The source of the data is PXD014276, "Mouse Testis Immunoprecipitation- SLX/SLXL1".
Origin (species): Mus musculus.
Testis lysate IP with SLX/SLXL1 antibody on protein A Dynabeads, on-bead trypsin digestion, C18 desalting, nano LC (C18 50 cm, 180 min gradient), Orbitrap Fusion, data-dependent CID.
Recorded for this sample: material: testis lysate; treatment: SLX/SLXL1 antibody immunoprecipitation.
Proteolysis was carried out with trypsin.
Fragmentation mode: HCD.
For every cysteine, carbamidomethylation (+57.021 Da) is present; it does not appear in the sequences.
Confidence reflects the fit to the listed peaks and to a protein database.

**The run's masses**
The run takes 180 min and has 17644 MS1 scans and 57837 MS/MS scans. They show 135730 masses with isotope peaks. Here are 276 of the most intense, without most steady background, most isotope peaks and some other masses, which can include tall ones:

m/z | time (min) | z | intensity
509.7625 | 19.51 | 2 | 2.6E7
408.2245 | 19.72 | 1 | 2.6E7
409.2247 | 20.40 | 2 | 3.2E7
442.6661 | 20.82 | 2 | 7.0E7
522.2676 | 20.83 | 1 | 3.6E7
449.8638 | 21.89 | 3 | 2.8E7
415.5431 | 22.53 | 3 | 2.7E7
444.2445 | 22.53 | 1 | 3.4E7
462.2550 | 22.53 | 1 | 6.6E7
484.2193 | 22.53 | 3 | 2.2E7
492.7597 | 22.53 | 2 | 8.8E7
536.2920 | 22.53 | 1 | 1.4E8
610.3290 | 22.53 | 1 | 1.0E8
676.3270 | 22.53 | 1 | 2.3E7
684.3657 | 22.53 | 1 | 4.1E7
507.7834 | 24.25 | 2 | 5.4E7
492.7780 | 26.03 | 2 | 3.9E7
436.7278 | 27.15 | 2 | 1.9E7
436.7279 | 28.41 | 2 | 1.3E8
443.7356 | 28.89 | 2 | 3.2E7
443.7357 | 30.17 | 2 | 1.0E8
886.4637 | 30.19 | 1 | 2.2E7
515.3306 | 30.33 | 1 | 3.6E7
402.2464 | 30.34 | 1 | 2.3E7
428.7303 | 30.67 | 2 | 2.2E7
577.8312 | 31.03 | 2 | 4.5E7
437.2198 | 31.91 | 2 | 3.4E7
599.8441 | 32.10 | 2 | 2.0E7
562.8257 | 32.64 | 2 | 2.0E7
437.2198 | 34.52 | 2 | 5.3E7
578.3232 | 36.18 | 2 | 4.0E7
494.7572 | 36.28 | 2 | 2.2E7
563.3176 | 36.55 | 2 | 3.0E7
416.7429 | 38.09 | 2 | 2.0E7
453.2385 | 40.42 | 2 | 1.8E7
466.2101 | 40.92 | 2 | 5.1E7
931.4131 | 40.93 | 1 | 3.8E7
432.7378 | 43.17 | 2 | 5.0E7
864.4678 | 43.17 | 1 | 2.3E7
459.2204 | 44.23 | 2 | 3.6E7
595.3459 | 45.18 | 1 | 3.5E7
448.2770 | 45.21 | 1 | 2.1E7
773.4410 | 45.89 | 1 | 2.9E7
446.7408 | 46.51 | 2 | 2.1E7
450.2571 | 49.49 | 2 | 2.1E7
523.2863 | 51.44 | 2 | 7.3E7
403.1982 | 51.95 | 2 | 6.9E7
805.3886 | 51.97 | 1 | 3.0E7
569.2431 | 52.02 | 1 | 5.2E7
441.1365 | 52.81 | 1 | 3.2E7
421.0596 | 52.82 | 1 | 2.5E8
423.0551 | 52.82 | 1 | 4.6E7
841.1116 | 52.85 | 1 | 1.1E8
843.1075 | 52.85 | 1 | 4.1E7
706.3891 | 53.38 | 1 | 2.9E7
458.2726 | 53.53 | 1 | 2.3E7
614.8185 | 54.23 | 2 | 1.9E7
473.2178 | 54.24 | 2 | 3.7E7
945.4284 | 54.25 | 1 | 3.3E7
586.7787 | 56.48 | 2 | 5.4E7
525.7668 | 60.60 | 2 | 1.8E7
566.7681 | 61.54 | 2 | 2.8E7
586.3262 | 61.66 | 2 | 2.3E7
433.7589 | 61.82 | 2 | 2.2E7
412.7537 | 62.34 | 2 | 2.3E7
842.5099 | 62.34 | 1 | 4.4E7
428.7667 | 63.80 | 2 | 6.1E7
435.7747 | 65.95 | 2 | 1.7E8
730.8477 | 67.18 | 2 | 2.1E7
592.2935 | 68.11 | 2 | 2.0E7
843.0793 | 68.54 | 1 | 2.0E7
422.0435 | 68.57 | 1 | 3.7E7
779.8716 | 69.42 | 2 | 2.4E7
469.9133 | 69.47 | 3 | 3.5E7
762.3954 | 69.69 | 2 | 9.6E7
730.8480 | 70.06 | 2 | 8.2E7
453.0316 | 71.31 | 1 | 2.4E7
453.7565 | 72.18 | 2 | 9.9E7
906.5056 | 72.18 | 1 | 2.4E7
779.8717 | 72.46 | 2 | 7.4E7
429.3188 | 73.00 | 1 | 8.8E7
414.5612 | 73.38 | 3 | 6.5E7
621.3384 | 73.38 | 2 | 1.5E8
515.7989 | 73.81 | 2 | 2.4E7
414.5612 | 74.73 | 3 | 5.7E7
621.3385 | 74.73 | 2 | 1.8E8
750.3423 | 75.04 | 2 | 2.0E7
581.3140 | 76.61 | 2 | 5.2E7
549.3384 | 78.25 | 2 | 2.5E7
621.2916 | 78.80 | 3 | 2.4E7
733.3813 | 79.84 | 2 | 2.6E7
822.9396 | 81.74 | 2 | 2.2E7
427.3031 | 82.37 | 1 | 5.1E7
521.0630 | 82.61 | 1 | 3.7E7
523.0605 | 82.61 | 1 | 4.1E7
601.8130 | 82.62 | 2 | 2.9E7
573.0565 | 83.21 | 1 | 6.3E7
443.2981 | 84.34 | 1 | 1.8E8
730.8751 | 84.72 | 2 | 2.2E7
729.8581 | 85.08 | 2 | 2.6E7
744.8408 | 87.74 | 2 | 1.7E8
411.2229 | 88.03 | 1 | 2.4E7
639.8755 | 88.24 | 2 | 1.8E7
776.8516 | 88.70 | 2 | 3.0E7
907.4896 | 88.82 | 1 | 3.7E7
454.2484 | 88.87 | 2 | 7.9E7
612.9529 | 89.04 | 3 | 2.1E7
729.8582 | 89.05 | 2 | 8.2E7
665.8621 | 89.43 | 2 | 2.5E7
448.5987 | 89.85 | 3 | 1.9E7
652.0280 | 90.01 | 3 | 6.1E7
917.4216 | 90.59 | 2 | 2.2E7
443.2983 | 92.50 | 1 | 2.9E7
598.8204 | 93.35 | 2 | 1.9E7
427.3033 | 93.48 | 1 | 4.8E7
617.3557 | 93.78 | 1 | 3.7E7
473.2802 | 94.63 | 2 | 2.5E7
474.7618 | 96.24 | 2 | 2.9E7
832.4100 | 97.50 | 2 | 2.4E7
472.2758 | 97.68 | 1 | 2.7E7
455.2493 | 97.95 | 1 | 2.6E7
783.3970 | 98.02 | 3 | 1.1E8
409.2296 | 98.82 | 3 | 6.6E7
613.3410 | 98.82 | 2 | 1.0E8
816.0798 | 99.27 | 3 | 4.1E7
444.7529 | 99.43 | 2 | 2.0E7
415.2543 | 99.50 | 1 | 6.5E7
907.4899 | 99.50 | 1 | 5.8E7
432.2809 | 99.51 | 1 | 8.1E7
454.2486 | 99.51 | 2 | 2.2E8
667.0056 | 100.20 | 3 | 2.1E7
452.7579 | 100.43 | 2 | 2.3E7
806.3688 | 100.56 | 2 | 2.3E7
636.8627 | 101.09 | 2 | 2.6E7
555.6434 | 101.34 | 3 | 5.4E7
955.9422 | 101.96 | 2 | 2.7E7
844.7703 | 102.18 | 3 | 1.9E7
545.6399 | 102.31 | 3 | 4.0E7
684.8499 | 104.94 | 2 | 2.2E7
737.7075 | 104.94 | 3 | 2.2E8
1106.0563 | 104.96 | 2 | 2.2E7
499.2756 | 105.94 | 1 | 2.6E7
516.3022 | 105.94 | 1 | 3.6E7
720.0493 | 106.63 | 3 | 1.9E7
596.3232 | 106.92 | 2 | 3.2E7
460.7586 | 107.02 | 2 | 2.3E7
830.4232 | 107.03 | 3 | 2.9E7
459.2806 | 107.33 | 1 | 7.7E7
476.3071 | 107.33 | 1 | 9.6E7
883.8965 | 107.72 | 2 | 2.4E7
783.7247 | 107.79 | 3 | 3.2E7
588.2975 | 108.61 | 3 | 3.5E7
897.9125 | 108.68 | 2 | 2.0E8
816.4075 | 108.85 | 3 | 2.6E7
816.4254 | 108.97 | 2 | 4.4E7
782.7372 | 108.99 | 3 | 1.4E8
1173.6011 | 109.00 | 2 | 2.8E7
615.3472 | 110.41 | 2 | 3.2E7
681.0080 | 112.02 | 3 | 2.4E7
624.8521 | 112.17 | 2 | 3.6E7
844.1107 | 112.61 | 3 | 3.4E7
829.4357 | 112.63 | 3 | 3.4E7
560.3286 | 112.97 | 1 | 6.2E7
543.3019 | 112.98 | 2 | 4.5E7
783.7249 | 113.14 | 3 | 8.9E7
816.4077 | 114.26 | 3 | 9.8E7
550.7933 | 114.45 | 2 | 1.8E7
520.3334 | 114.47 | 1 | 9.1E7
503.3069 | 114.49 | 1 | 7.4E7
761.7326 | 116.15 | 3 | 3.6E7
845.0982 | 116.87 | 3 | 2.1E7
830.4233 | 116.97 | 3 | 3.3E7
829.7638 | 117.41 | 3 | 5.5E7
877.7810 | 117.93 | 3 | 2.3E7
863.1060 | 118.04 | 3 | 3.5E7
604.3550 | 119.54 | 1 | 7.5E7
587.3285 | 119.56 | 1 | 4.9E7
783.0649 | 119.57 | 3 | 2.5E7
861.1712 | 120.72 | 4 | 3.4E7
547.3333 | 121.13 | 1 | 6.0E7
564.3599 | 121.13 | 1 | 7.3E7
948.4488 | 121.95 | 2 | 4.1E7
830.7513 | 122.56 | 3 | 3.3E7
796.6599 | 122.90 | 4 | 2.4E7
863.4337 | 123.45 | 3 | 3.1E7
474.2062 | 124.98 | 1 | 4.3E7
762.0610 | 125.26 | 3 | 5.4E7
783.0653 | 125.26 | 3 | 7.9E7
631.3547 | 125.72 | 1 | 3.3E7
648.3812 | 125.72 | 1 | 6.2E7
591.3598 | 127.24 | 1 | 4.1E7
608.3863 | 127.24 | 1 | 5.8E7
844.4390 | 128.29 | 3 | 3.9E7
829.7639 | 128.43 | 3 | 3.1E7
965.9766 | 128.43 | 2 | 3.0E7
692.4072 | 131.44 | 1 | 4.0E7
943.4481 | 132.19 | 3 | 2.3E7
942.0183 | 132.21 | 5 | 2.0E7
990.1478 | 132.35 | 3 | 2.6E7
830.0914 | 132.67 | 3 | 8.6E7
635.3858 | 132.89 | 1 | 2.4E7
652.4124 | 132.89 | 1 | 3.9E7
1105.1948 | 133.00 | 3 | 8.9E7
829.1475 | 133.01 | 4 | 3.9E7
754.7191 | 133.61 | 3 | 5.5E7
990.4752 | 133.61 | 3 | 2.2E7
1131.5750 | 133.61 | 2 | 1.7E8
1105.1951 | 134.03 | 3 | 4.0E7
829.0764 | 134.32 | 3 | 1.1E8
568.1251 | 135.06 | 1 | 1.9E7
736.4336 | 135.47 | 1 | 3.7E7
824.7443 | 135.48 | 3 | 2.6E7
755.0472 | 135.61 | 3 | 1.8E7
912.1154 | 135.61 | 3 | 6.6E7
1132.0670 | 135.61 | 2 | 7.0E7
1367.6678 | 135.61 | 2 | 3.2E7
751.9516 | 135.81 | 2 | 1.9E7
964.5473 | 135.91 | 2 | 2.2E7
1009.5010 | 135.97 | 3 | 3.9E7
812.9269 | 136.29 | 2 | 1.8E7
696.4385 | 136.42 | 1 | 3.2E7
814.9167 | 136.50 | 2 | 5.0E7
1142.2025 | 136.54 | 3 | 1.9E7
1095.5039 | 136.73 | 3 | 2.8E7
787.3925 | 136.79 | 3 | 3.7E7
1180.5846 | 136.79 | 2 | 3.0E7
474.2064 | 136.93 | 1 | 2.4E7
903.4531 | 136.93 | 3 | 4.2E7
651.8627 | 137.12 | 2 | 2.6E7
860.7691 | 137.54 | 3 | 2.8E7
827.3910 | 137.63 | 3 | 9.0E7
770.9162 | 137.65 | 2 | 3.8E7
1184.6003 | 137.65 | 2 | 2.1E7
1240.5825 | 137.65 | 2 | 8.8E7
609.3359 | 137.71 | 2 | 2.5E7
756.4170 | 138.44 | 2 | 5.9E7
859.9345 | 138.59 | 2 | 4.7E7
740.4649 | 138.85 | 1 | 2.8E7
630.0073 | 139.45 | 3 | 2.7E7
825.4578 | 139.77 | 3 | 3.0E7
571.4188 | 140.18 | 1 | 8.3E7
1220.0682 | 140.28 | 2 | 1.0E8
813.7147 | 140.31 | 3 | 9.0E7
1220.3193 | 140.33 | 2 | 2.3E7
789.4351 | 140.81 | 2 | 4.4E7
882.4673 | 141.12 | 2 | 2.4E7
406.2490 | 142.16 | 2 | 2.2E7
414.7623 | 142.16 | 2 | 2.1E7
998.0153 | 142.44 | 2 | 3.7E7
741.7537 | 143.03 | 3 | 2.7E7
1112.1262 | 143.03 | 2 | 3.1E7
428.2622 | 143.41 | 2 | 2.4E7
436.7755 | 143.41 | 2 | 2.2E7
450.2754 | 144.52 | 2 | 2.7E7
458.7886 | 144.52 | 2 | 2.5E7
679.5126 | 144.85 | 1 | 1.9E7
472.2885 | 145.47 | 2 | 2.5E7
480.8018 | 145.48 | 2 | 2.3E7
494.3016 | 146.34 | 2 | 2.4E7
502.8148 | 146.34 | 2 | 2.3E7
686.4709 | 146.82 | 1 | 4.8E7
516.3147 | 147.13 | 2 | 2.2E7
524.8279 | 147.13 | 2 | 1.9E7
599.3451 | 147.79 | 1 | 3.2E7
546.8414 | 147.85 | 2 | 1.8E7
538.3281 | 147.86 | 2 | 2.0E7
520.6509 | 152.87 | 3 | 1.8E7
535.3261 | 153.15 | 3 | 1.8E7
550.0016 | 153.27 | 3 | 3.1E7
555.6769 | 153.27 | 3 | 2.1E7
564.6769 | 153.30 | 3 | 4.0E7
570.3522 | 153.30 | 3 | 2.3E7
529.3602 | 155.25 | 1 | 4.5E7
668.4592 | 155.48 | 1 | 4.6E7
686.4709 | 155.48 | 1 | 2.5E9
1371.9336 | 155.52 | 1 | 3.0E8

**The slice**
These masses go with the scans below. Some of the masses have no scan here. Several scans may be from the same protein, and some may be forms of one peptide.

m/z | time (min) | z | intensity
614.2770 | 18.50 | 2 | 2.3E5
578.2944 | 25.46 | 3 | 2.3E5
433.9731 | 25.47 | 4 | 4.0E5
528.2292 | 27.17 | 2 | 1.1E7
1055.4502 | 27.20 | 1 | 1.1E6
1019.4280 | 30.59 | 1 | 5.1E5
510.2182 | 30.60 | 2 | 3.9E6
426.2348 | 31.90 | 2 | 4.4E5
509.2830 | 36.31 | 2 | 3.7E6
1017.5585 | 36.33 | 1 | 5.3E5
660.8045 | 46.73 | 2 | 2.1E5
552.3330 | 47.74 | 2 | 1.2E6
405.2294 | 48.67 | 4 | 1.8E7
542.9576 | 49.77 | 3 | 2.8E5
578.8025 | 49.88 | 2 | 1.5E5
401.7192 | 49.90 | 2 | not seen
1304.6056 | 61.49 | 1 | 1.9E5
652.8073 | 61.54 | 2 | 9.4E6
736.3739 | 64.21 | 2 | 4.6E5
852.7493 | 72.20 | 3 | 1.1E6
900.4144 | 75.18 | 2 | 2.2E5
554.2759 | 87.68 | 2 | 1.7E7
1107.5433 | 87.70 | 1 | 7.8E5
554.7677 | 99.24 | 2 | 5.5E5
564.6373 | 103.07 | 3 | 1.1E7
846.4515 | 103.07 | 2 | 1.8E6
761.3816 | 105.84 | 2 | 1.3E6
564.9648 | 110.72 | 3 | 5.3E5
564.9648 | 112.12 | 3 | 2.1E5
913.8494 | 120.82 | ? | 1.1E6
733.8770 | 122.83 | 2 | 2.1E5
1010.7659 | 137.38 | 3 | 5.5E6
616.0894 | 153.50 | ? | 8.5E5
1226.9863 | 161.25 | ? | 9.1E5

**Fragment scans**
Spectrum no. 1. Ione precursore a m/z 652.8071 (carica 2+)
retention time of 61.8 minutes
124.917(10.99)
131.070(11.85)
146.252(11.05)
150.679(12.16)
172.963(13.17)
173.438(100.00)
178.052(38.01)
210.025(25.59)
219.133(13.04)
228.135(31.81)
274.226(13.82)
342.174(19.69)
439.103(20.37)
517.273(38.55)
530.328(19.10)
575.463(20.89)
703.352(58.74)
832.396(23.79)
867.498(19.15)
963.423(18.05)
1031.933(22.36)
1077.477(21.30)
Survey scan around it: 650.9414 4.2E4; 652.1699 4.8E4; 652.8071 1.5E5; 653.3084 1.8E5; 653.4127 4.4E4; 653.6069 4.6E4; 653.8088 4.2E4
ID: LNNMEWGGQQK (99%)
Protein: Pericentriolar material 1 protein (Pcm1, Q9R0L6)
Interpreted peaks: 517.27 is y5; 703.35 is y6 +W; 832.40 is y7 +E; 1077.48 is y9 +NM; 228.14 is b2 +LN; 342.17 is b3 +N

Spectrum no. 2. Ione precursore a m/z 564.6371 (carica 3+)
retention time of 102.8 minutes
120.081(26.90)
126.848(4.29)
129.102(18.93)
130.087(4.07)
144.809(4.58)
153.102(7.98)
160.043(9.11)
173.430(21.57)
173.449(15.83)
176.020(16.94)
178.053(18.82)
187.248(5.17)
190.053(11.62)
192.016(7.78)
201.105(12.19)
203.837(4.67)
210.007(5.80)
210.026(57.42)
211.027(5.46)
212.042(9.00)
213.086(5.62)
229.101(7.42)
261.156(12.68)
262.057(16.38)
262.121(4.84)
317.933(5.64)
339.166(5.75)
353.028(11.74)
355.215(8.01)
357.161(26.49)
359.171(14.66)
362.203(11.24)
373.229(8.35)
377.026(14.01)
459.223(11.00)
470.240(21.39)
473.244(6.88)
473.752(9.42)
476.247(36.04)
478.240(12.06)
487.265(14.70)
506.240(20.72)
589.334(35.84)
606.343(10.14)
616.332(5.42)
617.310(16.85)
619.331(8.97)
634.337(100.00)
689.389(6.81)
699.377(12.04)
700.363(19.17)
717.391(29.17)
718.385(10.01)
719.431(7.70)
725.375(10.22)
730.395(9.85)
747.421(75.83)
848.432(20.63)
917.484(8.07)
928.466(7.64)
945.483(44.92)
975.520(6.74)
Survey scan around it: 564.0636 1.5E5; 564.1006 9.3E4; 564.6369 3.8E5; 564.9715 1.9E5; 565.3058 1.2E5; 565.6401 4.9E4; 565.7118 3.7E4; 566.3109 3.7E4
ID: KPFNFLPMQINTNK (99%)
Protein: Pericentriolar material 1 protein (Pcm1, Q9R0L6)
Interpreted peaks: 261.16 is y2 +NK; 362.20 is y3 +T; 476.25 is y4 +N; 589.33 is y5 +I; 717.39 is y6 +Q; 848.43 is y7 +M; 945.48 is y8 +P; 473.24 is y8^2+; 373.23 is b3 +KPF; 487.27 is b4 +N; 634.34 is b5 +F; 747.42 is b6 +L; 975.52 is b8 +PM; 129.10 is y1-H2O; 130.09 is y1-NH3; 459.22 is y4-NH3; 699.38 is y6-H2O; 700.36 is y6-NH3; 928.47 is y8-NH3; 725.38 is y12-NH3^2+; 355.22 is b3-H2O; 470.24 is b4-NH3; 616.33 is b5-H2O; 617.31 is b5-NH3; 730.40 is b6-NH3; 606.34 is a5; 719.43 is a6; 201.11 is int(PM-CO); 229.10 is int(PM); 262.12 is int(FN); 357.16 is int(PMQ); 359.17 is int(PFN); 506.24 is int(PFNF); 120.08 is imm. F

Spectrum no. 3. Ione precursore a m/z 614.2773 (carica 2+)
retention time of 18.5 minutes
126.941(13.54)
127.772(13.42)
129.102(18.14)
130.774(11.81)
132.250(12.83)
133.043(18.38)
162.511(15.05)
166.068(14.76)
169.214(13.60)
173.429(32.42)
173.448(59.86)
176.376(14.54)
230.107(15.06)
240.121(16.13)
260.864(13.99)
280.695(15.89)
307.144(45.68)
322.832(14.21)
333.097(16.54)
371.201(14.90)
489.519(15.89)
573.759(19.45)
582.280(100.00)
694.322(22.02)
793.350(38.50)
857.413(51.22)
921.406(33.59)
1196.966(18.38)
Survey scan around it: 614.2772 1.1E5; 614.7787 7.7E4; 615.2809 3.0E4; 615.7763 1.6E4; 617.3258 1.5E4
ID: REM(+15.99)TTSAQCK (90%)
Protein: Pericentriolar material 1 protein (Pcm1, Q9R0L6)
Interpreted peaks: 307.14 is y2 +CK; 694.32 is y6; 793.35 is b7; 921.41 is b8 +Q; 129.10 is y1-H2O; 857.41 is b8-CH4SO; 582.28 is parent-CH4SO^2+; 133.04 is imm. C(cam)

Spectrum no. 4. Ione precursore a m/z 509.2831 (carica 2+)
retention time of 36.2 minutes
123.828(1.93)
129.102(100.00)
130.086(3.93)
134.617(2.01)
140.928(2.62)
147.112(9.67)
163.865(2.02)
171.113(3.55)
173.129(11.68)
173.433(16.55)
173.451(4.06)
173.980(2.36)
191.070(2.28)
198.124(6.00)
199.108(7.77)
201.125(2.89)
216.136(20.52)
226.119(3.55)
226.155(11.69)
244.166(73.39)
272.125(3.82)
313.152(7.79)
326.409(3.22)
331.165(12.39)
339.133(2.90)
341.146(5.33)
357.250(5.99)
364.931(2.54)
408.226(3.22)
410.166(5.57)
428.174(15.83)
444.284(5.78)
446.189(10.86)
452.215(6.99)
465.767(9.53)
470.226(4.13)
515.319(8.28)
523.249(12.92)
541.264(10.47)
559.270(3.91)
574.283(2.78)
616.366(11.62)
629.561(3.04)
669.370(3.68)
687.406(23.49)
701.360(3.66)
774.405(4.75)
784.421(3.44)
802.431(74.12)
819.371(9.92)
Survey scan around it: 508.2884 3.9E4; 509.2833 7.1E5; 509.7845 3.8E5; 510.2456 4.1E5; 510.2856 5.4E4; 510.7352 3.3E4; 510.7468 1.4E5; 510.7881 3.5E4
ID: SKDATASLPK (99%)
Protein: Pericentriolar material 1 protein (Pcm1, Q9R0L6)
Interpreted peaks: 147.11 is y1 +K; 244.17 is y2 +P; 357.25 is y3 +L; 444.28 is y4 +S; 515.32 is y5 +A; 616.37 is y6 +T; 687.41 is y7 +A; 802.43 is y8 +D; 465.77 is y9^2+ +K; 216.14 is b2 +SK; 331.17 is b3 +D; 574.28 is b6 +ATA; 774.41 is b8 +SL; 129.10 is y1-H2O; 130.09 is y1-NH3; 226.16 is y2-H2O; 784.42 is y8-H2O; 198.12 is b2-H2O; 199.11 is b2-NH3; 313.15 is b3-H2O; 173.13 is int(SL-CO); 201.13 is int(SL)

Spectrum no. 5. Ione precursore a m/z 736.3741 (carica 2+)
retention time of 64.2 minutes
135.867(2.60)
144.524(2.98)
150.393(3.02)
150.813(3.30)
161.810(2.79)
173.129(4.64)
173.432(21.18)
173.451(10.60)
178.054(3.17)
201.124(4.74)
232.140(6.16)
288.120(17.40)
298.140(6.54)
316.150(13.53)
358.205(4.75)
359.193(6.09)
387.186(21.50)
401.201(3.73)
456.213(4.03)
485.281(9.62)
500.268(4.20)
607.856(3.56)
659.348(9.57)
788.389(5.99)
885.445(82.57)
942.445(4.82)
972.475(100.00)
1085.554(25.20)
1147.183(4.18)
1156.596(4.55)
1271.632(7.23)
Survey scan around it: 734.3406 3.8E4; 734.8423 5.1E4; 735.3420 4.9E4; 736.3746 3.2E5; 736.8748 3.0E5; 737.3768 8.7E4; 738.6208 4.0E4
ID: VTN(+0.98)AISPESSPGVGR (99%)
Protein: Pericentriolar material 1 protein (Pcm1, Q9R0L6)
Interpreted peaks: 232.14 is y2 +GR; 485.28 is y5 +PGV; 659.35 is y7 +SS; 788.39 is y8 +E; 885.45 is y9 +P; 972.48 is y10 +S; 1085.55 is y11 +I; 1156.60 is y12 +A; 1271.63 is y13 +N(+0.98); 201.12 is b2 +VT; 316.15 is b3 +N(+0.98); 387.19 is b4 +A; 500.27 is b5 +I; 298.14 is b3-H2O; 173.13 is a2; 359.19 is a4; 288.12 is int(TN(+0.98)A); 401.20 is int(TN(+0.98)AI)

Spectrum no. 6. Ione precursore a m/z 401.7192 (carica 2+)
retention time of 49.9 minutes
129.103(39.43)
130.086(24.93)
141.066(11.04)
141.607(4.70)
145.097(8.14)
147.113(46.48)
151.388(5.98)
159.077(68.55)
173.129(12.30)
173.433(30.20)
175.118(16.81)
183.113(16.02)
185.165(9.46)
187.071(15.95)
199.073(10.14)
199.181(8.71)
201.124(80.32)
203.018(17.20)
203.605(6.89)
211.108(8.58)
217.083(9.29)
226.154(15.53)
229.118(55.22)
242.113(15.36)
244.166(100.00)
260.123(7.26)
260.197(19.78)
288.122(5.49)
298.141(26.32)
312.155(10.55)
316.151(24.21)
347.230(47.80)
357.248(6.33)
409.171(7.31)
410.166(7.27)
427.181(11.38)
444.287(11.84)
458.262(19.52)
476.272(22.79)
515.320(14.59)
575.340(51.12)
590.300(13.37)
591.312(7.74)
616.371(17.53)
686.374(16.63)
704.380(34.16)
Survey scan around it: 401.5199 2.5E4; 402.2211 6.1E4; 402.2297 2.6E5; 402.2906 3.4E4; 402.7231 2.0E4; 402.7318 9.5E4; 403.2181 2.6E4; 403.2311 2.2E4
Compared with scan 4, the neutral mass is about 215.13 Da lighter. Shared peaks include scan 4's y1, y2, y3, y4, y5 and y6.
ID: DATASLPK (99%)
Protein: Pericentriolar material 1 protein (Pcm1, Q9R0L6)
Interpreted peaks: 147.11 is y1 +K; 244.17 is y2 +P; 357.25 is y3 +L; 444.29 is y4 +S; 515.32 is y5 +A; 616.37 is y6 +T; 187.07 is b2 +DA; 288.12 is b3 +T; 129.10 is y1-H2O; 130.09 is y1-NH3; 226.15 is y2-H2O; 159.08 is a2; 260.12 is a3

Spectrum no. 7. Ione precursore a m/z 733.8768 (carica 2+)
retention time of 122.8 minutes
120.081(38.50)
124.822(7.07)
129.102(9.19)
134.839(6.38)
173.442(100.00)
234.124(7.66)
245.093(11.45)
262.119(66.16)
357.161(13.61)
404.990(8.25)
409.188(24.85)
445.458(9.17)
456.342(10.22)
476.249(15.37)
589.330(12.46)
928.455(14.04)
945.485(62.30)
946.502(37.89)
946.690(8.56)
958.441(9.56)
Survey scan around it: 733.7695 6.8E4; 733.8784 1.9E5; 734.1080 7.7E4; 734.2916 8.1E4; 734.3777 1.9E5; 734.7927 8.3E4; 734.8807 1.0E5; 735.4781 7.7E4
Relative to scan 2, this peptide measures about 225.15 Da lighter. Recurring here: that scan's y4, y5 and y8. Moved by the same mass: scan 2's b4 to 262.12 (b2 here), b5 to 409.19 (b3 here).
ID: FNFLPMQINTNK (90%)
Protein: Pericentriolar material 1 protein (Pcm1, Q9R0L6)
Interpreted peaks: 476.25 is y4; 589.33 is y5 +I; 945.49 is y8 +PMQ; 262.12 is b2 +FN; 409.19 is b3 +F; 129.10 is y1-H2O; 928.46 is y8-NH3; 245.09 is b2-NH3; 234.12 is a2; 357.16 is int(PMQ); 120.08 is imm. F

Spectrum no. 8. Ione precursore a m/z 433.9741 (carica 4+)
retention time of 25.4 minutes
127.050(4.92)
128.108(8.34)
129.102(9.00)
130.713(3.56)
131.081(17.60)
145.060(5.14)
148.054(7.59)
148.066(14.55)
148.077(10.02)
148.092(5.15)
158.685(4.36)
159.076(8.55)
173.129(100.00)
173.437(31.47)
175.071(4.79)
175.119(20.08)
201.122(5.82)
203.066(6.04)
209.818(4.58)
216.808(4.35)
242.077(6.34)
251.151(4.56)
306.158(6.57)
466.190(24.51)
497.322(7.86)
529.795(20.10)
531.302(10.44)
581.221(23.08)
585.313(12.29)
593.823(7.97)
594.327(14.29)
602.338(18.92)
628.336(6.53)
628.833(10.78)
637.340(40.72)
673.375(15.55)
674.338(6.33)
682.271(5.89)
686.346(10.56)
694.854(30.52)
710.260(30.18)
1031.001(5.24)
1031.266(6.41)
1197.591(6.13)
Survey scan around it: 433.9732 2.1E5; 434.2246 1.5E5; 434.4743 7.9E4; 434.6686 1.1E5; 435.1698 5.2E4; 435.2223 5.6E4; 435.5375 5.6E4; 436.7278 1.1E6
ID: SIGSDSQGRATAANNKR (99%)
Protein: Pericentriolar material 1 protein (Pcm1, Q9R0L6)
Interpreted peaks: 175.12 is y1 +R; 531.30 is y4 +NNK; 602.34 is y5 +A; 673.38 is y6 +A; 529.80 is y10^2+; 593.82 is y11^2+ +Q; 637.34 is y12^2+ +S; 694.85 is y13^2+ +D; 201.12 is b2 +SI; 585.31 is y5-NH3; 628.34 is y12-H2O^2+; 628.83 is y12-NH3^2+; 686.35 is y13-NH3^2+; 173.13 is a2; 127.05 is int(GS-H2O); 145.06 is int(GS); 175.07 is int(SD-CO); 203.07 is int(SD)

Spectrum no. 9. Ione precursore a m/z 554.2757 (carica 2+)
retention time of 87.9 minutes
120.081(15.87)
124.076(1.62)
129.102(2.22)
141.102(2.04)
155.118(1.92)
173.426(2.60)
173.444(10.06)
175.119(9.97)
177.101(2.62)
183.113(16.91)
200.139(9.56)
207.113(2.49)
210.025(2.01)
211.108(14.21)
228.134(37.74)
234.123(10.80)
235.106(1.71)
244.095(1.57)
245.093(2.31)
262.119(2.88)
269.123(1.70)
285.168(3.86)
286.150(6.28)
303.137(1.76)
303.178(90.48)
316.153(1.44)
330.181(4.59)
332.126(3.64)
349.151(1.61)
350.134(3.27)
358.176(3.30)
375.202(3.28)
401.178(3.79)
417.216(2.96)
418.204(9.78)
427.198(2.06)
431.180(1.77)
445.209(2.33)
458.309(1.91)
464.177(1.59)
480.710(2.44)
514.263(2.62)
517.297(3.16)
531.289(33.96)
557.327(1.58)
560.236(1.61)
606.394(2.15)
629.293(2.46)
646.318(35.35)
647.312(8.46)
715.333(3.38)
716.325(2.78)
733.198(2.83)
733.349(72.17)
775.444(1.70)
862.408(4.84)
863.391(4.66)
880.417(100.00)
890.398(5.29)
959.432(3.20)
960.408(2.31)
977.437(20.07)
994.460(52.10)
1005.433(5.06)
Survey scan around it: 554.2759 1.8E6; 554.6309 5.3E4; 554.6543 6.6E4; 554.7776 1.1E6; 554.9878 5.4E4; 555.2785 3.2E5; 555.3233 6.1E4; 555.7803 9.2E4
ID: INFSDLDQR (99%)
Protein: Pericentriolar material 1 protein (Pcm1, Q9R0L6)
Interpreted peaks: 175.12 is y1 +R; 303.18 is y2 +Q; 418.20 is y3 +D; 531.29 is y4 +L; 646.32 is y5 +D; 733.35 is y6 +S; 880.42 is y7 +F; 994.46 is y8 +N; 228.13 is b2 +IN; 375.20 is b3 +F; 285.17 is y2-H2O; 286.15 is y2-NH3; 401.18 is y3-NH3; 514.26 is y4-NH3; 629.29 is y5-NH3; 715.33 is y6-H2O; 716.33 is y6-NH3; 862.41 is y7-H2O; 863.39 is y7-NH3; 977.44 is y8-NH3; 211.11 is b2-NH3; 358.18 is b3-NH3; 445.21 is b4-NH3; 560.24 is b5-NH3; 200.14 is a2; 207.11 is int(FS-CO); 234.12 is int(NF-CO); 235.11 is int(FS); 244.10 is int(DQ); 262.12 is int(NF); 316.15 is int(SDL); 332.13 is int(FSD-H2O); 349.15 is int(NFS); 350.13 is int(FSD); 431.18 is int(SDLD); 464.18 is int(NFSD); 120.08 is imm. F

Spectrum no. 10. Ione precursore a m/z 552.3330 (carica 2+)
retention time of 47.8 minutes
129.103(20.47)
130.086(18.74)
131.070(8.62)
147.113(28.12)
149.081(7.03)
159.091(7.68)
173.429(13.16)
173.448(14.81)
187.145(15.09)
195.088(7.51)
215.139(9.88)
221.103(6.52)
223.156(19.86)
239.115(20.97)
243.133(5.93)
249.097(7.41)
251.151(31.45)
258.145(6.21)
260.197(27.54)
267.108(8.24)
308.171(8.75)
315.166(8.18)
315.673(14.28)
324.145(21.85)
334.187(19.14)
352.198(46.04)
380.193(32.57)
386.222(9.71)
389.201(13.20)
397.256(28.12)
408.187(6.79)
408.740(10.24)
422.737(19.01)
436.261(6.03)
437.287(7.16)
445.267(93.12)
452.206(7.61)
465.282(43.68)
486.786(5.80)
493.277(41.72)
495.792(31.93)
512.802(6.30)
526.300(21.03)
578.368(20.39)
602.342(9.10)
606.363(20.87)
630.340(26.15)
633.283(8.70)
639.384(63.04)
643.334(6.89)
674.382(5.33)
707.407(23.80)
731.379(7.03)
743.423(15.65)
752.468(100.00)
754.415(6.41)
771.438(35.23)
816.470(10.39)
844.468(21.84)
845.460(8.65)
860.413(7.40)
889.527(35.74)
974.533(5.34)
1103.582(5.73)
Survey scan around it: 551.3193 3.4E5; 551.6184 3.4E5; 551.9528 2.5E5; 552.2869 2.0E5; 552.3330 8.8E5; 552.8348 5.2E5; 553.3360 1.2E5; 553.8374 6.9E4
ID: LTHLIEHLK (99%)
Protein: Pericentriolar material 1 protein (Pcm1, Q9R0L6)
Interpreted peaks: 147.11 is y1 +K; 260.20 is y2 +L; 397.26 is y3 +H; 526.30 is y4 +E; 639.38 is y5 +I; 752.47 is y6 +L; 889.53 is y7 +H; 445.27 is y7^2+; 495.79 is y8^2+ +T; 215.14 is b2 +LT; 352.20 is b3 +H; 465.28 is b4 +L; 578.37 is b5 +I; 707.41 is b6 +E; 844.47 is b7 +H; 422.74 is b7^2+; 129.10 is y1-H2O; 130.09 is y1-NH3; 436.26 is y7-H2O^2+; 486.79 is y8-H2O^2+; 334.19 is b3-H2O; 187.15 is a2; 437.29 is a4; 816.47 is a7; 221.10 is int(TH-H2O); 223.16 is int(HL-CO); 239.12 is int(TH); 243.13 is int(IE); 249.10 is int(EH-H2O); 251.15 is int(HL); 267.11 is int(EH); 380.19 is int(IEH); 493.28 is int(HLIE)

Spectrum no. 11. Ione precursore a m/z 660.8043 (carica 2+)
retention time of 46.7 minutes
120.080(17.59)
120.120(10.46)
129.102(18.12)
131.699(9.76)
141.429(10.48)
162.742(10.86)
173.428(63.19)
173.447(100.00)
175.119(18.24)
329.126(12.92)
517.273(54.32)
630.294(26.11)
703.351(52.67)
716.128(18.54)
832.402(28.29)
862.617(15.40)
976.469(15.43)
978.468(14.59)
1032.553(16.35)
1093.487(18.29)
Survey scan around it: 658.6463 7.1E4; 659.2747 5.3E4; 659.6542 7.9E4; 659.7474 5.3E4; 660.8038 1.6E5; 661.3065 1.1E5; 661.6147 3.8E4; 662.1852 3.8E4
Compared with scan 1, the neutral mass is about 15.99 Da heavier. Recurring here: that scan's y5, y6 and y7. Shifted by that mass: that scan's y9 to 1093.49.
ID: LNNM(+15.99)EWGGQQK (90%)
Protein: Pericentriolar material 1 protein (Pcm1, Q9R0L6)
Interpreted peaks: 517.27 is y5; 703.35 is y6 +W; 832.40 is y7 +E; 1093.49 is y9 +NM(+15.99); 129.10 is y1-H2O

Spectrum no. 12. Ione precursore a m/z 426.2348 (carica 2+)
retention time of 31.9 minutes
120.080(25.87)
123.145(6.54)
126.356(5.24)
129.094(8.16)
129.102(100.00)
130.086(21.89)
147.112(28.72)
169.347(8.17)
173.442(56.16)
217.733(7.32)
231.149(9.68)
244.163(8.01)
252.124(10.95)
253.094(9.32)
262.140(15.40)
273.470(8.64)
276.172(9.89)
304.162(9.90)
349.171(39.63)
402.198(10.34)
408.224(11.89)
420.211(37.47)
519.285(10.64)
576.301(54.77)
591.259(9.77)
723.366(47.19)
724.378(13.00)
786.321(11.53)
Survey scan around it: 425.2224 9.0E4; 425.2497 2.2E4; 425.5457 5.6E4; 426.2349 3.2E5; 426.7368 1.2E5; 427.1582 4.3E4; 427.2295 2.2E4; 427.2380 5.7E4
ID: KFGVASDK (99%)
Protein: Pericentriolar material 1 protein (Pcm1, Q9R0L6)
Interpreted peaks: 147.11 is y1 +K; 262.14 is y2 +D; 349.17 is y3 +S; 420.21 is y4 +A; 519.29 is y5 +V; 576.30 is y6 +G; 723.37 is y7 +F; 276.17 is b2 +KF; 129.10 is y1-H2O; 130.09 is y1-NH3; 402.20 is y4-H2O; 120.08 is imm. F

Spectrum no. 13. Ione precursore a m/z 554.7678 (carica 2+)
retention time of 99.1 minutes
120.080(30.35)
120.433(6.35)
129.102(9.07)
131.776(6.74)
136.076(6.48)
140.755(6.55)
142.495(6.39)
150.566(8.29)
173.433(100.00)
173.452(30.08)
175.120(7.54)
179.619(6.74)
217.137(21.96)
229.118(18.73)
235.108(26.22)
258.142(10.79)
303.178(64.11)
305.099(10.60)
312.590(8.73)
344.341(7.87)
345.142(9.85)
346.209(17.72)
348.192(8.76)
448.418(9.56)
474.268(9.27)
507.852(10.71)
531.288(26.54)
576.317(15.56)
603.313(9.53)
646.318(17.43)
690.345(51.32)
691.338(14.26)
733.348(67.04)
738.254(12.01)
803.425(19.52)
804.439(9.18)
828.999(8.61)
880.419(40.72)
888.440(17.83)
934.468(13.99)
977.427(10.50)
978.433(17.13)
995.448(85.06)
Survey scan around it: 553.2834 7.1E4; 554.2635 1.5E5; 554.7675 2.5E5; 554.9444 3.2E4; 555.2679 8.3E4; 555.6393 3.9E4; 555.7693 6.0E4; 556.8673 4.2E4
Compared with scan 9, this peptide measures about 0.98 Da heavier. The peaks in common include that scan's y1, y2, y4, y5, y6 and y7. Shifted by that mass: that scan's b2 to 229.12, y8 to 995.45.
ID: IN(+0.98)FSDLDQR (99%)
Protein: Pericentriolar material 1 protein (Pcm1, Q9R0L6)
Interpreted peaks: 175.12 is y1 +R; 303.18 is y2 +Q; 531.29 is y4 +LD; 646.32 is y5 +D; 733.35 is y6 +S; 880.42 is y7 +F; 995.45 is y8 +N(+0.98); 229.12 is b2 +IN(+0.98); 691.34 is b6; 977.43 is y8-H2O; 978.43 is y8-NH3; 348.19 is a3; 235.11 is int(FS); 120.08 is imm. F

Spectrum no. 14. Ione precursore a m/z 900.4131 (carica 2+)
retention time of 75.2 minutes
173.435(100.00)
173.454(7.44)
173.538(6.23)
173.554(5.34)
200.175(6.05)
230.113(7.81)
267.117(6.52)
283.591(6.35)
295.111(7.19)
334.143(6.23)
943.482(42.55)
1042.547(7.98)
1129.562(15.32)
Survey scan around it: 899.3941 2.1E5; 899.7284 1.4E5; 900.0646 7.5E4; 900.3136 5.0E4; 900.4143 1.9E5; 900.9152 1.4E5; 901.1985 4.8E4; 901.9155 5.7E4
ID: YMTQM(+15.99)SVPEQAELEK (85%); YM(+15.99)TQMSVPEQAELEK (5%)
Too few site-determining ions to place the modification firmly.
Protein: Pericentriolar material 1 protein (Pcm1, Q9R0L6)
Interpreted peaks (best match): 943.48 is y8; 1042.55 is y9 +V; 1129.56 is y10 +S; 295.11 is b2 +YM; 267.12 is a2; 334.14 is int(M(+15.99)SV)

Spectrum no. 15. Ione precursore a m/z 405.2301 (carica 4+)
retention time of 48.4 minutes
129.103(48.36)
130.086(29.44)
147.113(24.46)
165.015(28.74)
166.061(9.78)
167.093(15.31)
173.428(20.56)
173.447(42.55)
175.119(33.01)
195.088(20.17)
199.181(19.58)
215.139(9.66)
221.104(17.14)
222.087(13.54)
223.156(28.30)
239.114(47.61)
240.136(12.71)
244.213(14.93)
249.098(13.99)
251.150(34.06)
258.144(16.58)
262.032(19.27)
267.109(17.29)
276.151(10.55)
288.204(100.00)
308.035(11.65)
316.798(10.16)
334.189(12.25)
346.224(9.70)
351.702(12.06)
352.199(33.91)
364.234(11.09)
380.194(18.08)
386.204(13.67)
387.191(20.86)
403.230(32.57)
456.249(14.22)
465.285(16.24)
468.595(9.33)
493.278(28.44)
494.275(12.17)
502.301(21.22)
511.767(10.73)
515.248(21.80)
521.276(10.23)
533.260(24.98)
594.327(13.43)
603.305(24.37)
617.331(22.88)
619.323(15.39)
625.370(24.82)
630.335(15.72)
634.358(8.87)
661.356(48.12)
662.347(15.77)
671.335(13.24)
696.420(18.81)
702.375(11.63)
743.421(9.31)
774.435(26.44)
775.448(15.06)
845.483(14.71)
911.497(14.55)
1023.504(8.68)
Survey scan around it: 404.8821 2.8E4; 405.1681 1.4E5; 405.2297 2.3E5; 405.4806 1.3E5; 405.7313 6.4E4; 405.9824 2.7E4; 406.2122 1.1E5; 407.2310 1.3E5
Relative to scan 10, this peptide measures about 514.24 Da heavier. Shared peaks include that scan's b2, b3, b4 and y1. Shifted by that mass, divided by the ion's charge: that scan's y2 to 774.44 (y6 here), y3 to 911.50 (y7 here), y7^2+ to 702.38 (y11^2+ here).
ID: LTHLIEHLKEQEK (99%)
Protein: Pericentriolar material 1 protein (Pcm1, Q9R0L6)
Interpreted peaks: 147.11 is y1 +K; 276.15 is y2 +E; 533.26 is y4 +EQ; 661.36 is y5 +K; 774.44 is y6 +L; 911.50 is y7 +H; 456.25 is y7^2+; 702.38 is y11^2+; 468.60 is y11^3+; 215.14 is b2 +LT; 352.20 is b3 +H; 465.29 is b4 +L; 129.10 is y1-H2O; 130.09 is y1-NH3; 258.14 is y2-H2O; 386.20 is y3-H2O; 387.19 is y3-NH3; 515.25 is y4-H2O; 1023.50 is y8-NH3; 511.77 is y8-H2O^2+; 334.19 is b3-H2O; 364.23 is int(HLI); 380.19 is int(IEH); 493.28 is int(HLIE)

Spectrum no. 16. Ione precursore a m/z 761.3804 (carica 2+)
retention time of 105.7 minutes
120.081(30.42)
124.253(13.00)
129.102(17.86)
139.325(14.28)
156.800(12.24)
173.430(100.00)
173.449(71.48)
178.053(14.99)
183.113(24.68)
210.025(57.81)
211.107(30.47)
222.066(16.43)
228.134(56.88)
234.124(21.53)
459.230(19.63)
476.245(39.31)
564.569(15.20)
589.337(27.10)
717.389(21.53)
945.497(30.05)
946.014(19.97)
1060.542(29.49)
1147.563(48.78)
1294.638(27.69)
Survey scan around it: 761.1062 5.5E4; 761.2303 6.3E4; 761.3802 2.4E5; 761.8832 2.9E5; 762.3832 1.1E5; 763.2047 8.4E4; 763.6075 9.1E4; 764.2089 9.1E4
ID: INFSDLDQINTNK (99%)
Protein: a variant or close relative of Pericentriolar material 1 protein (Pcm1, Q9R0L6)
Interpreted peaks: 476.25 is y4; 589.34 is y5 +I; 717.39 is y6 +Q; 945.50 is y8 +LD; 1060.54 is y9 +D; 1147.56 is y10 +S; 1294.64 is y11 +F; 228.13 is b2 +IN; 129.10 is y1-H2O; 211.11 is b2-NH3; 120.08 is imm. F

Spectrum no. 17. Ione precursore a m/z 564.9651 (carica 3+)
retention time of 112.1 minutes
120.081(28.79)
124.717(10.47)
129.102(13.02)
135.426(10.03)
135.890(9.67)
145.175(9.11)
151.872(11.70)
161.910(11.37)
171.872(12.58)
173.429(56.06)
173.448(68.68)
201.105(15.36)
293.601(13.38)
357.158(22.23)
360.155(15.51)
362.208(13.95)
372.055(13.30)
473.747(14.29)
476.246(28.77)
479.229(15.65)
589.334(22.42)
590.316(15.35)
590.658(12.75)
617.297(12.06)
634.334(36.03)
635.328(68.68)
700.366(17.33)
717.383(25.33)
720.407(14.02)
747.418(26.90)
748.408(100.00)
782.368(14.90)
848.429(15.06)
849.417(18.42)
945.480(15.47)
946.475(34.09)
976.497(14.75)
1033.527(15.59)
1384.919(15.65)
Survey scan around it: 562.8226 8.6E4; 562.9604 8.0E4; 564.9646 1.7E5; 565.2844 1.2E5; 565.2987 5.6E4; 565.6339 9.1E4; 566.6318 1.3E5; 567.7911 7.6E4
Compared with scan 2, this peptide measures about 0.98 Da heavier. Recurring here: scan 2's y3, y4, y5, y6, y7 and y8. Moved by the same mass: that scan's b5 to 635.33, b6 to 748.41, b8 to 976.50.
ID: KPFN(+0.98)FLPMQINTNK (85%)
Protein: Pericentriolar material 1 protein (Pcm1, Q9R0L6)
Interpreted peaks: 362.21 is y3 +TNK; 476.25 is y4 +N; 589.33 is y5 +I; 717.38 is y6 +Q; 848.43 is y7 +M; 945.48 is y8 +P; 635.33 is b5; 748.41 is b6 +L; 976.50 is b8 +PM; 129.10 is y1-H2O; 700.37 is y6-NH3; 617.30 is b5-H2O; 720.41 is a6; 357.16 is int(PMQ); 360.16 is int(PFN(+0.98)); 120.08 is imm. F

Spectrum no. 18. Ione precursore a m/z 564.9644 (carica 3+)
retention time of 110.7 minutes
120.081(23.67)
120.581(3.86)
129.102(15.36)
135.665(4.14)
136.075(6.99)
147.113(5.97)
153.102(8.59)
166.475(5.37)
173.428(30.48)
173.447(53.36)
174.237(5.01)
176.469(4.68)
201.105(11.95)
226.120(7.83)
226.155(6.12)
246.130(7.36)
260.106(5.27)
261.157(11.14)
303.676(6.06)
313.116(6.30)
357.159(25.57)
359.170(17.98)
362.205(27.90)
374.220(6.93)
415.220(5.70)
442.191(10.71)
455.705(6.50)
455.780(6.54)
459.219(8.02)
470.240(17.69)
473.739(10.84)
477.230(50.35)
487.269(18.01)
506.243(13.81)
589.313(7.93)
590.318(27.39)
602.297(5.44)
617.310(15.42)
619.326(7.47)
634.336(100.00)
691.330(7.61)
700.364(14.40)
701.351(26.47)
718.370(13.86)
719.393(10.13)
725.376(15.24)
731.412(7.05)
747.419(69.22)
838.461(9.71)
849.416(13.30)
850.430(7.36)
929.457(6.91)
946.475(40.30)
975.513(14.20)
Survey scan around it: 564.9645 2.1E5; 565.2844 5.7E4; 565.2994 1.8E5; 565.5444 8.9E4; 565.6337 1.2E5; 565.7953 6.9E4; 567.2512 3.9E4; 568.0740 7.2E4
Compared with scan 2, this peptide measures about 0.98 Da heavier. Shared peaks include scan 2's b4, b5, b6, b8, y2 and y3. Shifted by that mass: scan 2's y4 to 477.23, y5 to 590.32, y6 to 718.37, y7 to 849.42, y8 to 946.48.
ID: KPFNFLPMQIN(+0.98)TNK (99%)
Protein: Pericentriolar material 1 protein (Pcm1, Q9R0L6)
Interpreted peaks: 147.11 is y1 +K; 261.16 is y2 +N; 362.21 is y3 +T; 477.23 is y4 +N(+0.98); 590.32 is y5 +I; 718.37 is y6 +Q; 849.42 is y7 +M; 946.48 is y8 +P; 473.74 is y8^2+; 226.16 is b2 +KP; 487.27 is b4 +FN; 634.34 is b5 +F; 747.42 is b6 +L; 374.22 is b6^2+; 975.51 is b8 +PM; 129.10 is y1-H2O; 459.22 is y4-H2O; 700.36 is y6-H2O; 701.35 is y6-NH3; 929.46 is y8-NH3; 725.38 is y12-H2O^2+; 470.24 is b4-NH3; 617.31 is b5-NH3; 260.11 is int(MQ); 357.16 is int(PMQ); 359.17 is int(PFN); 506.24 is int(PFNF); 619.33 is int(PFNFL); 120.08 is imm. F

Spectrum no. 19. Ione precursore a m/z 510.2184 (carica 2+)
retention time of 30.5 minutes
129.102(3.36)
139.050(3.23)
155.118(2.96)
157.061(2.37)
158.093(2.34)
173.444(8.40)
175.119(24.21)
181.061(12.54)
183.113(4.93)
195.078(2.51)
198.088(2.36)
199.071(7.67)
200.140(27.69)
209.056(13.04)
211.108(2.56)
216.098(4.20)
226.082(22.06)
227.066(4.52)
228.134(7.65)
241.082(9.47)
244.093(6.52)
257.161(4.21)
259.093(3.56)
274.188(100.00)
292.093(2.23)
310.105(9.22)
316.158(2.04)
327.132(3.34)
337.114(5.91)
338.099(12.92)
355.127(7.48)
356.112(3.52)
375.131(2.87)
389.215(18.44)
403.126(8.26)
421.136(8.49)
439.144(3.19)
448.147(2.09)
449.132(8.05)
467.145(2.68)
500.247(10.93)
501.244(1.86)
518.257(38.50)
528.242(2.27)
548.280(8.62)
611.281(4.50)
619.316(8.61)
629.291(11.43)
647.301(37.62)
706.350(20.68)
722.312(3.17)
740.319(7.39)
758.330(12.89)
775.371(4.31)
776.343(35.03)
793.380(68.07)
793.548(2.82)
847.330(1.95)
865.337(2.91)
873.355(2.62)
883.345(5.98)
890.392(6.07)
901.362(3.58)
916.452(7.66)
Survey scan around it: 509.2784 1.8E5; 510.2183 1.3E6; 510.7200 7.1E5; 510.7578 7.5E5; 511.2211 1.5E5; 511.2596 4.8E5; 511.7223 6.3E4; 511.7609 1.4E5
ID: ENEEEDVR (99%)
Protein: a variant or close relative of Pericentriolar material 1 protein (Pcm1, Q9R0L6)
Interpreted peaks: 175.12 is y1 +R; 274.19 is y2 +V; 389.22 is y3 +D; 518.26 is y4 +E; 647.30 is y5 +E; 776.34 is y6 +E; 890.39 is y7 +N; 244.09 is b2 +EN; 158.09 is y1-NH3; 257.16 is y2-NH3; 500.25 is y4-H2O; 629.29 is y5-H2O; 758.33 is y6-H2O; 873.36 is y7-NH3; 226.08 is b2-H2O; 227.07 is b2-NH3; 355.13 is b3-H2O; 356.11 is b3-NH3; 216.10 is a2; 241.08 is int(EE-H2O); 259.09 is int(EE)
Likely also present: NLSSASQSAR (2+, m/z 510.76): 228.13 is b2; 548.28 is y5; 619.32 is y6; 706.35 is y7; 793.38 is y8

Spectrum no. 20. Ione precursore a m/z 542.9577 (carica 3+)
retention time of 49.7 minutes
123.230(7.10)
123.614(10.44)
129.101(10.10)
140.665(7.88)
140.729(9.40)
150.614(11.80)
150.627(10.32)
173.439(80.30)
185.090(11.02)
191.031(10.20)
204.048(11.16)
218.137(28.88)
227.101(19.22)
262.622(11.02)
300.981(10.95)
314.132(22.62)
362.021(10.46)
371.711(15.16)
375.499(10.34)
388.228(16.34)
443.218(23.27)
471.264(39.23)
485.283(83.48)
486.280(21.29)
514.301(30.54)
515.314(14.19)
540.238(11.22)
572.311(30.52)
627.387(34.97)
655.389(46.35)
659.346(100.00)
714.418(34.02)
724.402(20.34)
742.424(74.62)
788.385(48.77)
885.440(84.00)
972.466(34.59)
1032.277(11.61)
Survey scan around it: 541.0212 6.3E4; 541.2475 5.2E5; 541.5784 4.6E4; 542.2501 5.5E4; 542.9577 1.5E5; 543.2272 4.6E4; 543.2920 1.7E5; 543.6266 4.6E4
Against scan 5, the neutral mass is about 155.12 Da heavier. Shared peaks include scan 5's y5, y7, y8, y9 and y10. Moved by the same mass: scan 5's b3 to 471.26 (b4 here), b5 to 655.39 (b6 here).
ID: RVTNAISPESSPGVGR (99%)
Protein: Pericentriolar material 1 protein (Pcm1, Q9R0L6)
Interpreted peaks: 388.23 is y4; 485.28 is y5 +P; 572.31 is y6 +S; 659.35 is y7 +S; 788.39 is y8 +E; 885.44 is y9 +P; 443.22 is y9^2+; 972.47 is y10 +S; 471.26 is b4; 655.39 is b6 +AI; 742.42 is b7 +S; 371.71 is b7^2+; 724.40 is b7-H2O; 627.39 is a6; 714.42 is a7; 185.09 is int(SP); 227.10 is int(PE); 314.13 is int(SPE)

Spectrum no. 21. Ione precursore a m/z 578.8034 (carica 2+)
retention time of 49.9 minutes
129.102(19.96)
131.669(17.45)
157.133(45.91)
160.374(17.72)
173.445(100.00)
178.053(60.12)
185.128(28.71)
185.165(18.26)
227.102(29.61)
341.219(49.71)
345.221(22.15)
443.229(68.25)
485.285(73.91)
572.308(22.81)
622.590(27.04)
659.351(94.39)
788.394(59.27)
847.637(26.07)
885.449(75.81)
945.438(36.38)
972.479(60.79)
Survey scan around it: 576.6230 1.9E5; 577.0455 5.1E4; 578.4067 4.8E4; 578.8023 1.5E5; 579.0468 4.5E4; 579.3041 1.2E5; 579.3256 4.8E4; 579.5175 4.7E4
Compared with scan 20, this peptide measures about 470.26 Da lighter. The peaks in common include scan 20's y5, y6, y7, y8, y9, y9^2+ and y10. Shifted by that mass: that scan's b6 to 185.13 (b2 here).
ID: AISPESSPGVGR (99%)
Protein: Pericentriolar material 1 protein (Pcm1, Q9R0L6)
Interpreted peaks: 485.29 is y5; 572.31 is y6 +S; 659.35 is y7 +S; 788.39 is y8 +E; 885.45 is y9 +P; 443.23 is y9^2+; 972.48 is y10 +S; 185.13 is b2 +AI; 157.13 is a2; 227.10 is int(PE)

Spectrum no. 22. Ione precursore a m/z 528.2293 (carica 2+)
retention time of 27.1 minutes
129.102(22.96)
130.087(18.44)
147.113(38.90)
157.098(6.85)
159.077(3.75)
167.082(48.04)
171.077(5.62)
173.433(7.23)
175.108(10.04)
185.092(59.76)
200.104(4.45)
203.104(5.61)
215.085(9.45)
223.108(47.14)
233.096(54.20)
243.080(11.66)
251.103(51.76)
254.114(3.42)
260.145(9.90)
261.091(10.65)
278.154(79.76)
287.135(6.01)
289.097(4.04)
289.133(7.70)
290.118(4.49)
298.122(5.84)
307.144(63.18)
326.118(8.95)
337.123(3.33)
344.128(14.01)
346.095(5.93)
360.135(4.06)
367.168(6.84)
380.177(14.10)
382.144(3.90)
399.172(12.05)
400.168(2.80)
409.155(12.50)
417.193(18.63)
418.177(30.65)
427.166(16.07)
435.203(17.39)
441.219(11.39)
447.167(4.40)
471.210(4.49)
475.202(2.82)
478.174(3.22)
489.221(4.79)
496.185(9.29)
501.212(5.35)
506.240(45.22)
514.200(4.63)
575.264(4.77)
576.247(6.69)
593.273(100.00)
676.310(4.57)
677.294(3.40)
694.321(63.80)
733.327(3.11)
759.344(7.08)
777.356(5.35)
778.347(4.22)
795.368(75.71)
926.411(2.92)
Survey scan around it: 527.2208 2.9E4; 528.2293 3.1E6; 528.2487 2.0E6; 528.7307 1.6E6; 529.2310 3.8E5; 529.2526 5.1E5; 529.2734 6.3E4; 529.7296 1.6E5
ID: EMTTSAQCK (99%)
Protein: Pericentriolar material 1 protein (Pcm1, Q9R0L6)
Interpreted peaks: 147.11 is y1 +K; 307.14 is y2 +C; 435.20 is y3 +Q; 506.24 is y4 +A; 593.27 is y5 +S; 694.32 is y6 +T; 795.37 is y7 +T; 926.41 is y8 +M; 261.09 is b2 +EM; 129.10 is y1-H2O; 130.09 is y1-NH3; 289.13 is y2-H2O; 290.12 is y2-NH3; 417.19 is y3-H2O; 418.18 is y3-NH3; 575.26 is y5-H2O; 576.25 is y5-NH3; 676.31 is y6-H2O; 677.29 is y6-NH3; 777.36 is y7-H2O; 778.35 is y7-NH3; 243.08 is b2-H2O; 344.13 is b3-H2O; 233.10 is a2; 159.08 is int(SA); 175.11 is int(TT-CO); 185.09 is int(TT-H2O); 200.10 is int(AQ); 203.10 is int(TT); 287.14 is int(SAQ); 289.10 is int(QC); 360.14 is int(AQC); 447.17 is int(SAQC)

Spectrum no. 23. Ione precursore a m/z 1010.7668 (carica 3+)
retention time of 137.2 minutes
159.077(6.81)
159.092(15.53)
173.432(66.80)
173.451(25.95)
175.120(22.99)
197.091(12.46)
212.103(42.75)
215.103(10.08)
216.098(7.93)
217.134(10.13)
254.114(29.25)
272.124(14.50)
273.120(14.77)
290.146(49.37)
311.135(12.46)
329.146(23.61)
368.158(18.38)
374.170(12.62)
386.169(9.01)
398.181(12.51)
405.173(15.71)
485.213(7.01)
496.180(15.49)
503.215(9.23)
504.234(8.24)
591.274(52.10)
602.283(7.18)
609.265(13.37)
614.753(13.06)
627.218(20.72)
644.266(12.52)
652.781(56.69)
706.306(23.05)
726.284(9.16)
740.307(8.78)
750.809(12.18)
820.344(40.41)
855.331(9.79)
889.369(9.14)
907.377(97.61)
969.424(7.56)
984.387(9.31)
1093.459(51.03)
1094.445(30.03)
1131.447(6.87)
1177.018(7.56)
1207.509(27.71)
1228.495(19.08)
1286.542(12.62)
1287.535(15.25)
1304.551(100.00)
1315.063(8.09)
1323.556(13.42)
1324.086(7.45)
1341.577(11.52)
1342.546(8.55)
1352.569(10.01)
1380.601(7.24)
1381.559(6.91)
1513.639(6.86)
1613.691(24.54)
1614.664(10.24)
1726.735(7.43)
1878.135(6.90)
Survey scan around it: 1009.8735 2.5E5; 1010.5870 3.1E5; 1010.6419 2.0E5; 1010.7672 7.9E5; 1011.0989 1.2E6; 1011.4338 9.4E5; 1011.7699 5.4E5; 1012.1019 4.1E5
ID: (+42.01)-ATGGGPFEEVMHDQDLPNWSNDSVDDR (99%)
Protein: Pericentriolar material 1 protein (Pcm1, Q9R0L6)
Interpreted peaks: 175.12 is y1 +R; 290.15 is y2 +D; 405.17 is y3 +D; 591.27 is y5 +SV; 706.31 is y6 +D; 820.34 is y7 +N; 907.38 is y8 +S; 1093.46 is y9 +W; 1207.51 is y10 +N; 1304.55 is y11 +P; 652.78 is y11^2+; 215.10 is b2 +(+42.01)-AT; 272.12 is b3 +G; 329.15 is b4 +G; 386.17 is b5 +G; 1726.74 is b16; 969.42 is b18^2+ +PN; 273.12 is y2-NH3; 889.37 is y8-H2O; 1286.54 is y11-H2O; 1287.54 is y11-NH3; 644.27 is y11-NH3^2+; 197.09 is b2-H2O; 254.11 is b3-H2O; 311.14 is b4-H2O; 368.16 is b5-H2O; 1352.57 is b13-H2O; 159.08 is int(TG); 212.10 is int(PN); 216.10 is int(TGG); 374.17 is int(PFE); 398.18 is int(PNW); 485.21 is int(PNWS); 496.18 is int(HDQD); 503.22 is int(PFEE); 602.28 is int(PFEEV); 159.09 is imm. W

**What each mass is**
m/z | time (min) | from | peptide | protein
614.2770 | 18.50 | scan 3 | REM(+15.99)TTSAQCK | Pcm1
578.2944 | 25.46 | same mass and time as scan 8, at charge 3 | SIGSDSQGRATAANNKR | Pcm1
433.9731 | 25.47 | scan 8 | SIGSDSQGRATAANNKR | Pcm1
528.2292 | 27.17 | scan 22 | EMTTSAQCK | Pcm1
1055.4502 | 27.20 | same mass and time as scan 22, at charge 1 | EMTTSAQCK | Pcm1
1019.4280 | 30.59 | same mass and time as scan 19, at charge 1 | ENEEEDVR | a variant or close relative of Pcm1
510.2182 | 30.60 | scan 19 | ENEEEDVR | a variant or close relative of Pcm1
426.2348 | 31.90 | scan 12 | KFGVASDK | Pcm1
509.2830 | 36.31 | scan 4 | SKDATASLPK | Pcm1
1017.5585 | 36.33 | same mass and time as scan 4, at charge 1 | SKDATASLPK | Pcm1
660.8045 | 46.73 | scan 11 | LNNM(+15.99)EWGGQQK | Pcm1
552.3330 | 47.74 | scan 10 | LTHLIEHLK | Pcm1
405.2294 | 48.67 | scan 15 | LTHLIEHLKEQEK | Pcm1
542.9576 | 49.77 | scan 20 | RVTNAISPESSPGVGR | Pcm1
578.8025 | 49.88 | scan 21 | AISPESSPGVGR | Pcm1
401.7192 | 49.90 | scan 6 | DATASLPK | Pcm1
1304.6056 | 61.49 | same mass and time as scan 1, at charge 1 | LNNMEWGGQQK | Pcm1
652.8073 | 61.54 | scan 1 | LNNMEWGGQQK | Pcm1
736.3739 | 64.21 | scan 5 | VTN(+0.98)AISPESSPGVGR | Pcm1
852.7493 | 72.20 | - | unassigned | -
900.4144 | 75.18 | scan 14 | YMTQM(+15.99)SVPEQAELEK (site uncertain) | Pcm1
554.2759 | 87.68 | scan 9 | INFSDLDQR | Pcm1
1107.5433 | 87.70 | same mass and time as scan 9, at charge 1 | INFSDLDQR | Pcm1
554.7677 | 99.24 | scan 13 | IN(+0.98)FSDLDQR | Pcm1
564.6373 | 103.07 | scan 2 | KPFNFLPMQINTNK | Pcm1
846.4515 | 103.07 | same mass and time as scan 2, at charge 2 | KPFNFLPMQINTNK | Pcm1
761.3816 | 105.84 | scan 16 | INFSDLDQINTNK | a variant or close relative of Pcm1
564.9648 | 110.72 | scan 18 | KPFNFLPMQIN(+0.98)TNK | Pcm1
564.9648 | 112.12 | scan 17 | KPFN(+0.98)FLPMQINTNK | Pcm1
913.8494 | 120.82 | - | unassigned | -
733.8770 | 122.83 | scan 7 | FNFLPMQINTNK | Pcm1
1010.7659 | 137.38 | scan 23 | (+42.01)-ATGGGPFEEVMHDQDLPNWSNDSVDDR | Pcm1
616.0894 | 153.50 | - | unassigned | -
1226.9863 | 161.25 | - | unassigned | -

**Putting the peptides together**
- Scans 1, 2, 3, 4, 5, 6, 7, 8, 9, 10, 11, 12, 13, 14, 15, 16, 17, 18, 19, 20, 21, 22 and 23: 19 peptides of Pericentriolar material 1 protein (Pcm1, Q9R0L6) or of its close relatives.